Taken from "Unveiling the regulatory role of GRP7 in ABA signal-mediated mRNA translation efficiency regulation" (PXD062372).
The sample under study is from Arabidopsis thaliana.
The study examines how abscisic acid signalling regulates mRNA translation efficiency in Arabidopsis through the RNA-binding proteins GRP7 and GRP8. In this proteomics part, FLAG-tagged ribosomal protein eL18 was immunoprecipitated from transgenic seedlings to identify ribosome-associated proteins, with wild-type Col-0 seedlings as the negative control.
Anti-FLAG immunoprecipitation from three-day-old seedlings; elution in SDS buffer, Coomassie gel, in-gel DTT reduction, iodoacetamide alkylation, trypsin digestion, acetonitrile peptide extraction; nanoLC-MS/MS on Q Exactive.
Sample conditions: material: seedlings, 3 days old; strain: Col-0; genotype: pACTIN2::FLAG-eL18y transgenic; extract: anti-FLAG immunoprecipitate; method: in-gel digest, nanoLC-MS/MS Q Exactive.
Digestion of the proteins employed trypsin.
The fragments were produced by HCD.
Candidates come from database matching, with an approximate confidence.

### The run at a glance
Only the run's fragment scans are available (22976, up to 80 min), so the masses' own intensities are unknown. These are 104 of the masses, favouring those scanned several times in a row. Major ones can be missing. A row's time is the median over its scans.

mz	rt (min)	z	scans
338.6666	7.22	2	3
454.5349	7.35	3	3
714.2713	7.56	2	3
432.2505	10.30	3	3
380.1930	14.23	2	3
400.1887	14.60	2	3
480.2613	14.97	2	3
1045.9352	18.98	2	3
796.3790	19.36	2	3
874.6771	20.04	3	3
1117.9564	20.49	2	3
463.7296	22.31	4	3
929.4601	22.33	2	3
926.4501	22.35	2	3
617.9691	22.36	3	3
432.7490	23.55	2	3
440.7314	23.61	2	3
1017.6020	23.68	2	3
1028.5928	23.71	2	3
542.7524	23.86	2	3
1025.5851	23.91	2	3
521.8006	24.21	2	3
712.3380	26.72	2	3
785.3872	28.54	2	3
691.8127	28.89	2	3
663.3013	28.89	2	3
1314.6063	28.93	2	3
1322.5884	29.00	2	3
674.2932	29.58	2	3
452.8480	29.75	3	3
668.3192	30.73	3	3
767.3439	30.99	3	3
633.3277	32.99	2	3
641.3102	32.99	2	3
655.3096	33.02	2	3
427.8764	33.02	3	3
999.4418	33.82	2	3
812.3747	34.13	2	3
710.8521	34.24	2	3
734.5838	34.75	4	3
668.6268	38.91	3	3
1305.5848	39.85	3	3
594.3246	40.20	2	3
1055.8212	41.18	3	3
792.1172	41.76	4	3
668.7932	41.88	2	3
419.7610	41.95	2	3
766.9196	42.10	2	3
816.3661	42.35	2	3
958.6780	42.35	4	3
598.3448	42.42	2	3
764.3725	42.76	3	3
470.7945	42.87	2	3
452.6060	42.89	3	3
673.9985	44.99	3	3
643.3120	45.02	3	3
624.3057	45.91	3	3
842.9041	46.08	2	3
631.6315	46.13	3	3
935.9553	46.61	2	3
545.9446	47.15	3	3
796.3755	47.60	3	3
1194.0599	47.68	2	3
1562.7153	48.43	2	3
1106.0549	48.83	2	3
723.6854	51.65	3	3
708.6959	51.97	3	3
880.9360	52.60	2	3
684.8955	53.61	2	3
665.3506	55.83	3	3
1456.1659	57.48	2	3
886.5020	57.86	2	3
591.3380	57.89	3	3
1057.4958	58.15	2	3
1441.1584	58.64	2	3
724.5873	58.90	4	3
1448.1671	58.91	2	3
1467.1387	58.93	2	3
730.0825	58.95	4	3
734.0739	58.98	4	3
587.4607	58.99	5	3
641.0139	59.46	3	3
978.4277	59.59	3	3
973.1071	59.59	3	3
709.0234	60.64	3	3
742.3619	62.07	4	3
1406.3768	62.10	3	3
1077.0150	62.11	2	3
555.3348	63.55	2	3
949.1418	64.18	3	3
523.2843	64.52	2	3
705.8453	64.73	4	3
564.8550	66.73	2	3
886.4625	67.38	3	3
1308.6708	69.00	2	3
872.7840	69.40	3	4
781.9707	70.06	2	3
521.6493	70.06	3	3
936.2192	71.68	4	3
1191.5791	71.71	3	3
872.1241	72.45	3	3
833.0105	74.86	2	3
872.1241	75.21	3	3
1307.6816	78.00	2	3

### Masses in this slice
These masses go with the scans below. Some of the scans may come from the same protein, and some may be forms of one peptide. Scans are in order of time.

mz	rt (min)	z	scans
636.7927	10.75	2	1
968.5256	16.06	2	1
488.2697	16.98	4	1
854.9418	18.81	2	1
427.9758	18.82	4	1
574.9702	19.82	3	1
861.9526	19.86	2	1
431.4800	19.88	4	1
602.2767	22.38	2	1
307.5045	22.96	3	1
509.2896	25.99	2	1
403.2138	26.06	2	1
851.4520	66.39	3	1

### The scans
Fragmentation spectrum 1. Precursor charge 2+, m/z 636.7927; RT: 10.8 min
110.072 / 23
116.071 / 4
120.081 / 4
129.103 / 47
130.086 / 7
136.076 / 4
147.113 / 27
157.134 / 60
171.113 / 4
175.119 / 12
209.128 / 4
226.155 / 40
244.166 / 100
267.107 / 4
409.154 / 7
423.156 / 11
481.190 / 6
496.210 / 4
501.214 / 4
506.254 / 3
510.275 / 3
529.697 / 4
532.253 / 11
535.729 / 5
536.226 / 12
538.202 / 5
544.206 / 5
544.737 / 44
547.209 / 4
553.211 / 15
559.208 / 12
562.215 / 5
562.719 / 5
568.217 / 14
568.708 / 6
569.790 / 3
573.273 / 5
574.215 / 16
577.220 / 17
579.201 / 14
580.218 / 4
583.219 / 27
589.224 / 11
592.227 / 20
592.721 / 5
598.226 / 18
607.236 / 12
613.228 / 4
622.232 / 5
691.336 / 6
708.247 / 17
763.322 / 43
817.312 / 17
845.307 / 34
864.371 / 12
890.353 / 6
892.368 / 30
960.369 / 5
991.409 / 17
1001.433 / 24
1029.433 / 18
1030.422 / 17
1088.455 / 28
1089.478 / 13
Fragment annotation: 147.113: y1 +K, 244.166: y2 +P, 510.275: y4 +EH, 890.353: y7 +E[+21.9819]ND, 991.409: y8 +T, 496.210: y8++, 1088.455: y9 +P, 544.737: y9++, 763.322: b7, 892.368: b8 +E, 1029.433: b9 +H, 129.103: y1-H2O, 130.086: y1-NH3, 226.155: y2-H2O, 535.729: y9-H2O++, 536.226: y9-NH3++, 157.134: a2, 864.371: a8, 1001.433: a9, 267.107: EH internal, 579.201: PTE[+21.9819]ND internal, 708.247: PTE[+21.9819]NDE internal, 110.072: imm. H
Proposed peptide: ALPTENDEHPK plus a sodium ion in place of a proton (+21.982 Da), site not determined [probable]

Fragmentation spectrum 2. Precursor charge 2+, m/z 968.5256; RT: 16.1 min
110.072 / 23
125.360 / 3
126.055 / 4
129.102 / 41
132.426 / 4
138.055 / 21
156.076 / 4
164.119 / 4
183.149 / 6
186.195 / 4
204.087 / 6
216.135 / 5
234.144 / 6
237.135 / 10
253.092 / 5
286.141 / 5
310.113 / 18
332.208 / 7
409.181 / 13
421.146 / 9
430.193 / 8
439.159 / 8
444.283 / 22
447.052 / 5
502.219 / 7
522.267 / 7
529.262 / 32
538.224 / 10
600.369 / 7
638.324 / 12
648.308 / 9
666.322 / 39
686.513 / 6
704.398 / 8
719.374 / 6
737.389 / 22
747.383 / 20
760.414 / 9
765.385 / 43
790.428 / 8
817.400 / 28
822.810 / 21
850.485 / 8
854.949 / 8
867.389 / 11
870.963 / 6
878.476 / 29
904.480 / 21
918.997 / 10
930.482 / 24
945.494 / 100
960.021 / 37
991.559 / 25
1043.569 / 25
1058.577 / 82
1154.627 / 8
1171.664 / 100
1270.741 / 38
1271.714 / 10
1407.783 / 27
Fragment annotation: 234.144: y2 +SK, 444.283: y4 +PL, 760.414: y6 +C[+57.0215]R, 945.494: y8 +GQ, 1058.577: y9 +I, 1171.664: y10 +I, 1270.741: y11 +V, 1407.783: y12 +H, 704.398: y12++, 790.428: y14++ +GD, 854.949: y15++ +E, 918.997: y16++ +K, 529.262: b5, 666.322: b6 +H, 765.385: b7 +V, 878.476: b8 +I, 991.559: b9 +I, 129.102: y1-H2O, 216.135: y2-H2O, 1154.627: y10-NH3, 648.308: b6-H2O, 747.383: b7-H2O, 638.324: a6, 850.485: a8, 960.021: precursor-NH3++, 237.135: HV internal, 253.092: DH internal, 310.113: GDH internal, 409.181: GDHV internal, 430.193: KEGD internal, 439.159: EGDH internal, 502.219: GQC[+57.0215]R internal, 110.072: imm. H
Proposed peptide: VKEGDHVIIGQC[+57.0215]RPLSK [confident]

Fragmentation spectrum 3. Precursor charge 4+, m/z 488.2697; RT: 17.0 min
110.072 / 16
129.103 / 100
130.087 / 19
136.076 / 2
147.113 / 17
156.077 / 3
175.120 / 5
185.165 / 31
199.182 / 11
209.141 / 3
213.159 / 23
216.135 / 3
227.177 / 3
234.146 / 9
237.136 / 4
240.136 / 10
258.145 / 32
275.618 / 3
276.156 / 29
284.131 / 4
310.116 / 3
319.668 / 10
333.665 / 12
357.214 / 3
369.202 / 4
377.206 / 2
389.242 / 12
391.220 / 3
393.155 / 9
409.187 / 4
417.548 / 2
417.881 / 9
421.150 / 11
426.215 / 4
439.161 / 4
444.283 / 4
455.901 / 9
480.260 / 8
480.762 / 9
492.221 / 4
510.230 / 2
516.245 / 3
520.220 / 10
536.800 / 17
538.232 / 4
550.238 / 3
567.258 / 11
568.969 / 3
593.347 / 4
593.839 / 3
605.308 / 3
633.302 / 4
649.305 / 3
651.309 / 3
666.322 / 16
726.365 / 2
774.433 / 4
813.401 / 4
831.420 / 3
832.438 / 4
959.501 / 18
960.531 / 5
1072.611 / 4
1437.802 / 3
Compared with scan 2, this peptide measures about 14.01 Da heavier. Recurring here: that scan's b6, y2 and y4. Shifted by that mass: scan 2's y6 to 774.433, y8 to 959.501.
Fragment annotation: 147.113: y1 +K, 234.146: y2 +S, 444.283: y4 +PL, 774.433: y6 +C[+57.0215]R[+14.0157], 959.501: y8 +GQ, 480.260: y8++, 536.800: y9++ +I, 593.347: y10++ +I, 357.214: b3 +VKE, 666.322: b6 +GDH, 333.665: b6++, 129.103: y1-H2O, 130.087: y1-NH3, 216.135: y2-H2O, 310.116: GDH internal, 409.187: GDHV internal, 439.161: EGDH internal, 110.072: imm. H, 480.762: y8++ isotope
Proposed peptide: VKEGDHVIIGQC[+57.0215]R[+14.0157]PLSK [probable]

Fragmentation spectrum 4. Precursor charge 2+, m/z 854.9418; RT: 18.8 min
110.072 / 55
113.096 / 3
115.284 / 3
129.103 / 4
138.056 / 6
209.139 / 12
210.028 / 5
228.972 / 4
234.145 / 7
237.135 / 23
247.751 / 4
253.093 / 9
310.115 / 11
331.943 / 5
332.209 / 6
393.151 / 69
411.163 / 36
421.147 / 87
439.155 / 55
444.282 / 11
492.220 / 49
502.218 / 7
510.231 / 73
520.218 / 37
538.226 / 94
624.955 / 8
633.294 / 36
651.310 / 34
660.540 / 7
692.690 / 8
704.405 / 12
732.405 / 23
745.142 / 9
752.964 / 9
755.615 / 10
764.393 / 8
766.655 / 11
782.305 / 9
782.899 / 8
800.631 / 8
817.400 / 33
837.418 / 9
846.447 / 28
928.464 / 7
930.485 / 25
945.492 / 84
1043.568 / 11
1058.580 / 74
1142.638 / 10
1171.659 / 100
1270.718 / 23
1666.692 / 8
Compared with scan 2, this peptide measures about 227.17 Da lighter. Shared peaks include scan 2's y2, y4, y8, y9, y10, y11 and y12++. Shifted by that mass: scan 2's b6 to 439.155 (b4 here), b7 to 538.226 (b5 here), b8 to 651.310 (b6 here), b9 to 764.393 (b7 here).
Fragment annotation: 234.145: y2 +SK, 444.282: y4 +PL, 945.492: y8, 1058.580: y9 +I, 1171.659: y10 +I, 1270.718: y11 +V, 704.405: y12++ +H, 439.155: b4, 538.226: b5 +V, 651.310: b6 +I, 764.393: b7 +I, 129.103: y1-H2O, 928.464: y8-NH3, 421.147: b4-H2O, 520.218: b5-H2O, 411.163: a4, 510.231: a5, 209.139: HV-CO internal, 237.135: HV internal, 253.093: DH internal, 310.115: GDH internal, 502.218: GQC[+57.0215]R internal, 110.072: imm. H
Proposed peptide: EGDHVIIGQC[+57.0215]RPLSK [confident]

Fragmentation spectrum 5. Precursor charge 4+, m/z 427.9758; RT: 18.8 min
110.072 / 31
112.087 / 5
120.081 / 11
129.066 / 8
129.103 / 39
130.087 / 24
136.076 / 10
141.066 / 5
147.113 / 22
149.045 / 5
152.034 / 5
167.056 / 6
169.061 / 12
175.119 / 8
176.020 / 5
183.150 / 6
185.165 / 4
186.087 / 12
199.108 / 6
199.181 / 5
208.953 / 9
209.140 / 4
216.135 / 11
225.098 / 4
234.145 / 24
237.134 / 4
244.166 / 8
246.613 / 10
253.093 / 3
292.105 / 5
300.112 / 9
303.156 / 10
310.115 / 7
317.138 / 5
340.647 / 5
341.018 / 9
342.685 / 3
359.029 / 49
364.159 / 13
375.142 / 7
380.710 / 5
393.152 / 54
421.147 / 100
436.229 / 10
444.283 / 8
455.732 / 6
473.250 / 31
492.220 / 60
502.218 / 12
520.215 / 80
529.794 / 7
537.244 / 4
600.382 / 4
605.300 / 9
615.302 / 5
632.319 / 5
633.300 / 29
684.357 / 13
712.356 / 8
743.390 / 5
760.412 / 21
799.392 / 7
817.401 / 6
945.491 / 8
The same neutral mass as scan 4, in a different charge state and at about the same time. Recurring here: scan 4's y2, y4 and y8.
Fragment annotation: 147.113: y1 +K, 234.145: y2 +S, 444.283: y4 +PL, 600.382: y5 +R, 760.412: y6 +C[+57.0215], 380.710: y6++, 945.491: y8 +GQ, 473.250: y8++, 529.794: y9++ +I, 633.300: b11++, 129.103: y1-H2O, 130.087: y1-NH3, 216.135: y2-H2O, 743.390: y6-NH3, 436.229: y7-NH3++, 169.061: b2-H2O, 421.147: b4-H2O, 520.215: b5-H2O, 186.087: GQ internal, 209.140: HV-CO internal, 225.098: DH-CO internal, 237.134: HV internal, 253.093: DH internal, 310.115: GDH internal, 317.138: C[+57.0215]R internal, 502.218: GQC[+57.0215]R internal, 110.072: imm. H, 112.087: imm. R-NH3
Proposed peptide: EGDHVIIGQC[+57.0215]RPLSK [confident]

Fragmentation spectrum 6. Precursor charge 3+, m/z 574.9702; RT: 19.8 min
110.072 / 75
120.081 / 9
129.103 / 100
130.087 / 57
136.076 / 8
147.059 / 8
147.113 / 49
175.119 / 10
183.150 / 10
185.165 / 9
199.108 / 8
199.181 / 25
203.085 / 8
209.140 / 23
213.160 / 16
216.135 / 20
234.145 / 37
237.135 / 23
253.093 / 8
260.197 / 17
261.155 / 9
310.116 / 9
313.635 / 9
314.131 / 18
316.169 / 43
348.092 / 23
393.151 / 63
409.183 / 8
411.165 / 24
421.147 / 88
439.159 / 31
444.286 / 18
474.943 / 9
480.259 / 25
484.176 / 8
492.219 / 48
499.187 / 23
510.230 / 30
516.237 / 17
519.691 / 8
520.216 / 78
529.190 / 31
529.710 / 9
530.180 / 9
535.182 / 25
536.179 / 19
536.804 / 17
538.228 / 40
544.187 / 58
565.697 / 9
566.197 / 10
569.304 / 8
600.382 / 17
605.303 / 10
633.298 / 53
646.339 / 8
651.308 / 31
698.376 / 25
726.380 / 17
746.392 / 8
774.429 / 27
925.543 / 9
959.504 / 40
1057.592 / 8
Relative to scan 5, the neutral mass is about 14.01 Da heavier. The peaks in common include that scan's y1, y2, y4 and y5. Moved by the same mass, divided by the ion's charge: that scan's y6 to 774.429, y8 to 959.504, y8++ to 480.259, y9++ to 536.804.
Fragment annotation: 147.113: y1 +K, 234.145: y2 +S, 444.286: y4 +PL, 600.382: y5 +R, 774.429: y6 +C[+71.0371], 959.504: y8 +GQ, 480.259: y8++, 536.804: y9++ +I, 439.159: b4, 538.228: b5 +V, 651.308: b6 +I, 129.103: y1-H2O, 130.087: y1-NH3, 216.135: y2-H2O, 421.147: b4-H2O, 520.216: b5-H2O, 633.298: b6-H2O, 746.392: b7-H2O, 411.165: a4, 510.230: a5, 569.304: precursor-NH3+++, 185.165: VI-CO internal, 209.140: HV-CO internal, 213.160: VI internal, 237.135: HV internal, 253.093: DH internal, 310.116: GDH internal, 409.183: GDHV internal, 516.237: GQC[+71.0371]R internal, 110.072: imm. H
Proposed peptide: EGDHVIIGQC[+71.0371]RPLSK [probable]

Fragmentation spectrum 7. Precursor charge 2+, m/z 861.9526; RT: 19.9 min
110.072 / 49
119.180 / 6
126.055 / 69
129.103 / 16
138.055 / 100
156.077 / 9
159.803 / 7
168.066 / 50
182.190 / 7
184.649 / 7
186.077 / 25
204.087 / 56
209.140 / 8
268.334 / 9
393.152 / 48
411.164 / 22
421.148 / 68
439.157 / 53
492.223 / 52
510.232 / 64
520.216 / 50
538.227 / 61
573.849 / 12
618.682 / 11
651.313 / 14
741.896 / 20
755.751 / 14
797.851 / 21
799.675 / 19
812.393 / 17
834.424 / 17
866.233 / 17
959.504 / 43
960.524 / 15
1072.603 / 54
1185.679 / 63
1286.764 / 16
Fragment annotation: 959.504: y8, 1072.603: y9 +I, 1185.679: y10 +I, 439.157: b4, 538.227: b5 +V, 651.313: b6 +I, 129.103: y1-H2O, 421.148: b4-H2O, 520.216: b5-H2O, 411.164: a4, 510.232: a5, 110.072: imm. H
Proposed peptide: EGDHVIIGQC[+57.0215]R[+14.0157]PLSK [unlikely]

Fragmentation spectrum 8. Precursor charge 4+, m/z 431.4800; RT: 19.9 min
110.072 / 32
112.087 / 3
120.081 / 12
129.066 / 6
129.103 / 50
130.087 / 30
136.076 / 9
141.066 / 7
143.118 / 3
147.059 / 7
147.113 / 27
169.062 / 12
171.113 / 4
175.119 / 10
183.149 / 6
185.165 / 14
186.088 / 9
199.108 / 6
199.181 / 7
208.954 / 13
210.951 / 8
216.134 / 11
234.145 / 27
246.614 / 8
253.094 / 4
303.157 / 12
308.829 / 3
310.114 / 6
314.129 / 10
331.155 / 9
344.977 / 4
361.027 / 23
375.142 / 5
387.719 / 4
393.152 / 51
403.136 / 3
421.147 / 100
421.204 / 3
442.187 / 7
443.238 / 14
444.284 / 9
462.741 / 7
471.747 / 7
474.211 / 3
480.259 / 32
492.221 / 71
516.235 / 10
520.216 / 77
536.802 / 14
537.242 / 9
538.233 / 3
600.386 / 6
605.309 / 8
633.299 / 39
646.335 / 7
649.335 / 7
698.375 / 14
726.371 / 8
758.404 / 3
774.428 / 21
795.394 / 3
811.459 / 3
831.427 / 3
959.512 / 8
Same neutral mass as scan 6, in a different charge state and at about the same time. Shared peaks include scan 6's y1, y2, y4, y5, y6, y8, y8++ and y9++.
Fragment annotation: 147.113: y1 +K, 234.145: y2 +S, 444.284: y4 +PL, 600.386: y5 +R, 774.428: y6 +C[+71.0371], 387.719: y6++, 959.512: y8 +GQ, 480.259: y8++, 536.802: y9++ +I, 538.233: b5, 129.103: y1-H2O, 130.087: y1-NH3, 216.134: y2-H2O, 443.238: y7-NH3++, 471.747: y8-NH3++, 169.062: b2-H2O, 421.147: b4-H2O, 520.216: b5-H2O, 633.299: b6-H2O, 143.118: IG-CO internal, 171.113: IG internal, 186.088: GQ internal, 253.094: DH internal, 310.114: GDH internal, 331.155: C[+71.0371]R internal, 516.235: GQC[+71.0371]R internal, 110.072: imm. H, 112.087: imm. R-NH3
Proposed peptide: EGDHVIIGQC[+71.0371]RPLSK [probable]

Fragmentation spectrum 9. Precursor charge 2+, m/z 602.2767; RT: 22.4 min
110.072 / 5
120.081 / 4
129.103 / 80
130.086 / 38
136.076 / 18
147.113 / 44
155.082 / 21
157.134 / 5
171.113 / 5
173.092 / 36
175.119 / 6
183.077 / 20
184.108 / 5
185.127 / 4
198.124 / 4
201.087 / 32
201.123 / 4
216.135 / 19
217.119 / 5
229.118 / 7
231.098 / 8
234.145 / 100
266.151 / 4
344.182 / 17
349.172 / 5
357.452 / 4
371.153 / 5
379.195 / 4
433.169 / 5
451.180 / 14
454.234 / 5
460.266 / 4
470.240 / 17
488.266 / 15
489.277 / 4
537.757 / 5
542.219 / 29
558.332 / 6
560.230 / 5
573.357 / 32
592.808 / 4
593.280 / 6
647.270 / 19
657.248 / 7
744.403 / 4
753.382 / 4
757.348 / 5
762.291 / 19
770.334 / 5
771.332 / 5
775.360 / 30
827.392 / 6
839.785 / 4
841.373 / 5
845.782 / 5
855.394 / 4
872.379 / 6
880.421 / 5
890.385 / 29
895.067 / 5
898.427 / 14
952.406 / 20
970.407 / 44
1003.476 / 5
Fragment annotation: 147.113: y1 +K, 234.145: y2 +S, 349.172: y3 +D, 753.382: y7, 890.385: y8 +D[+21.9819], 1003.476: y9 +I, 537.757: y10++ +A, 201.087: b2 +EA, 451.180: b4 +ID[+21.9819], 855.394: b8, 970.407: b9 +D, 129.103: y1-H2O, 130.086: y1-NH3, 216.135: y2-H2O, 217.119: y2-NH3, 872.379: y8-H2O, 183.077: b2-H2O, 433.169: b4-H2O, 952.406: b9-H2O, 173.092: a2, 827.392: a8, 593.280: precursor-H2O++, 157.134: AI-CO internal, 185.127: AI internal, 201.123: ID-CO internal, 229.118: ID internal, 136.076: imm. Y
Proposed peptide: EAIDGAYIDSK with a sodium ion in place of a proton (+21.982 Da); the site is not settled [probable]

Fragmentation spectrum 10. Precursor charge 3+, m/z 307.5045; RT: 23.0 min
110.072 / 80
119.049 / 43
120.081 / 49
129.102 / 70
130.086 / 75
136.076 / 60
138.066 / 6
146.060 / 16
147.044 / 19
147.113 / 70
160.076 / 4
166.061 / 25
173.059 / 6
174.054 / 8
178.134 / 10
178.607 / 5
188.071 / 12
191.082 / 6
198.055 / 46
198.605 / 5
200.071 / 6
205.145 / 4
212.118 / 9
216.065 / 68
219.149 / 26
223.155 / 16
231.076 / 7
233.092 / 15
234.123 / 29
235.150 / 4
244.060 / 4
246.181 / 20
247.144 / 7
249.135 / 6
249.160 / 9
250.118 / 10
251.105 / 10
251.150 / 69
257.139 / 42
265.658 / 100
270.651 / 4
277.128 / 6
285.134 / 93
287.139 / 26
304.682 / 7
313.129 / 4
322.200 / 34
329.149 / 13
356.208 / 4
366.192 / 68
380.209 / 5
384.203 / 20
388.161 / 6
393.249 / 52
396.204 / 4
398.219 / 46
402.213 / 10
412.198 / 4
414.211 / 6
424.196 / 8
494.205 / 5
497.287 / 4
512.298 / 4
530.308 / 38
Fragment annotation: 147.113: y1 +K, 246.181: y2 +V, 393.249: y3 +F, 530.308: y4 +H, 265.658: y4++, 322.200: y5++ +L, 129.102: y1-H2O, 130.086: y1-NH3, 512.298: y4-H2O, 250.118: a2, 384.203: HFV internal, 398.219: LHF internal, 414.211: YLH internal, 497.287: LHFV internal, 110.072: imm. H, 120.081: imm. F, 136.076: imm. Y
Proposed peptide: NYLHFVK [confident]

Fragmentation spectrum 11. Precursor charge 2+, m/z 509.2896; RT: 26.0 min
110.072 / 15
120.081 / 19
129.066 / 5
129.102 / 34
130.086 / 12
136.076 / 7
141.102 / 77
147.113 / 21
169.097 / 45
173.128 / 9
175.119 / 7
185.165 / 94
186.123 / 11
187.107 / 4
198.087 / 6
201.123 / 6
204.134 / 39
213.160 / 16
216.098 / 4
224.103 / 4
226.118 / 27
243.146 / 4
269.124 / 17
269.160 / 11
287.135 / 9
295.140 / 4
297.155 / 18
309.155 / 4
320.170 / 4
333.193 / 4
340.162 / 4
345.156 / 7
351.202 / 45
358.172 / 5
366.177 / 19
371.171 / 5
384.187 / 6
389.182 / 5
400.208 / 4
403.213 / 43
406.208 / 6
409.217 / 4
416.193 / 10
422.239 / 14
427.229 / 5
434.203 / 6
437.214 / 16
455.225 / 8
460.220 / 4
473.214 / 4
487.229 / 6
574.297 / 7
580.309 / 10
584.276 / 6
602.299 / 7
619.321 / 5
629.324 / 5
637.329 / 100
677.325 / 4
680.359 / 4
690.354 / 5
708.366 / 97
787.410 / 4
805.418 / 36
Fragment annotation: 147.113: y1 +K, 204.134: y2 +G, 351.202: y3 +F, 422.239: y4 +A, 580.309: y6 +AS, 637.329: y7 +G, 708.366: y8 +A, 805.418: y9 +P, 403.213: y9++, 213.160: b2 +VI, 129.102: y1-H2O, 130.086: y1-NH3, 186.123: y2-H2O, 187.107: y2-NH3, 333.193: y3-H2O, 619.321: y7-H2O, 690.354: y8-H2O, 787.410: y9-H2O, 185.165: a2, 129.066: AG internal, 141.102: PA-CO internal, 169.097: PA internal, 198.087: GAS-H2O internal, 216.098: GAS internal, 226.118: PAG internal, 287.135: AGAS internal, 297.155: PAGA internal, 384.187: PAGAS internal, 455.225: PAGASA internal, 120.081: imm. F
Proposed peptide: VIPAGASAFGK [confident]

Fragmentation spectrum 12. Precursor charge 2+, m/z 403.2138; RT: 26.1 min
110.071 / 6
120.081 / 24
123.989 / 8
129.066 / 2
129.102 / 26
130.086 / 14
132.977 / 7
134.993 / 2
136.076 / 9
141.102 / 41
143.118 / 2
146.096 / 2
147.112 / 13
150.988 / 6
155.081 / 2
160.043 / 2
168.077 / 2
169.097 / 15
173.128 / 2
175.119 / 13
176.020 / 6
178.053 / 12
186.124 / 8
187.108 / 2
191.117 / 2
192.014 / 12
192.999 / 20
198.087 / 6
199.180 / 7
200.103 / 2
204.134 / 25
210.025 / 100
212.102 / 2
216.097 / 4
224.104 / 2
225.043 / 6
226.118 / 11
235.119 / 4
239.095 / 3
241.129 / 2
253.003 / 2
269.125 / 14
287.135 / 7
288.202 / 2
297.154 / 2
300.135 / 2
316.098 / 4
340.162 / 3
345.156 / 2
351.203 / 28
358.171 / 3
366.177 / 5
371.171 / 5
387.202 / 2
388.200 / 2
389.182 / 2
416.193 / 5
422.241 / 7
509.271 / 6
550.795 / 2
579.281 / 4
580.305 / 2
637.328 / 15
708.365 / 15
Compared with scan 11, the neutral mass is about 212.15 Da lighter. Shared peaks include that scan's y1, y2, y3, y4, y6, y7 and y8.
Fragment annotation: 147.112: y1 +K, 204.134: y2 +G, 351.203: y3 +F, 422.241: y4 +A, 509.271: y5 +S, 580.305: y6 +A, 637.328: y7 +G, 708.365: y8 +A, 169.097: b2 +PA, 226.118: b3 +G, 297.154: b4 +A, 129.102: y1-H2O, 130.086: y1-NH3, 186.124: y2-H2O, 187.108: y2-NH3, 366.177: b5-H2O, 141.102: a2, 198.087: GAS-H2O internal, 200.103: AGA internal, 216.097: GAS internal, 287.135: AGAS internal, 120.081: imm. F
Proposed peptide: PAGASAFGK [confident]

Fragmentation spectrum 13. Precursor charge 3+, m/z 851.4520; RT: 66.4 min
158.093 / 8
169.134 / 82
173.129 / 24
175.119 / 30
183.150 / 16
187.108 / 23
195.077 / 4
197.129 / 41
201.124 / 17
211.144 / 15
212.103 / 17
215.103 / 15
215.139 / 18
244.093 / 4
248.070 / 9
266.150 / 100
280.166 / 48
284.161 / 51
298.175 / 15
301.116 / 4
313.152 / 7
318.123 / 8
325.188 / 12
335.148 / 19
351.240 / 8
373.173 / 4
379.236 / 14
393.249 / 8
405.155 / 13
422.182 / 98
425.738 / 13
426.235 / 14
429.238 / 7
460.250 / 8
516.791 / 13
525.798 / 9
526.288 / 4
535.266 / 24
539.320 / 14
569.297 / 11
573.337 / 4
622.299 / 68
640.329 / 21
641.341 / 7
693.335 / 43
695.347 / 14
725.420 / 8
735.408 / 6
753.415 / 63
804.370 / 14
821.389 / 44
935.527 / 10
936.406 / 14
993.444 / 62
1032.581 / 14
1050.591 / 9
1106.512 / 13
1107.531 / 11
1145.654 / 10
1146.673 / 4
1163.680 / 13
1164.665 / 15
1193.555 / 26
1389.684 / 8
Fragment annotation: none
Proposed peptide: unassigned

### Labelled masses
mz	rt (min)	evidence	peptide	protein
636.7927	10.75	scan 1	ALPTENDEHPK with a sodium ion in place of a proton (+21.982 Da); the site is not settled	RPL18AC
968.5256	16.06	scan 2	VKEGDHVIIGQC[+57.0215]RPLSK	RPS11C
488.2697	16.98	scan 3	VKEGDHVIIGQC[+57.0215]R[+14.0157]PLSK	RPS11C
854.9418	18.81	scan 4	EGDHVIIGQC[+57.0215]RPLSK	RPS11C
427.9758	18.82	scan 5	EGDHVIIGQC[+57.0215]RPLSK	RPS11C
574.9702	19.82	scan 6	EGDHVIIGQC[+71.0371]RPLSK	RPS11C
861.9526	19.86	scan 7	EGDHVIIGQC[+57.0215]R[+14.0157]PLSK (only a guess)	RPS11C, if the peptide is right
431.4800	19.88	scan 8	EGDHVIIGQC[+71.0371]RPLSK	RPS11C
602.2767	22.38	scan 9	EAIDGAYIDSK, carrying a sodium ion in place of a proton (+21.982 Da) at an undetermined site	RPS11C
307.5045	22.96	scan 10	NYLHFVK	RPS11C
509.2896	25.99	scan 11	VIPAGASAFGK	RPS11C
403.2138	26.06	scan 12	PAGASAFGK	RPS11C
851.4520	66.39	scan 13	unknown	-

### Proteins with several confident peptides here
- Scans 2, 3, 4, 5, 6, 8, 9, 10, 11 and 12: 6 peptides of Small ribosomal subunit protein uS17x (RPS11C, P42733). These scans cover residues 48-58, 90-96, 118-134 and 143-153 of its 159 residues. Scan 7 may belong here too.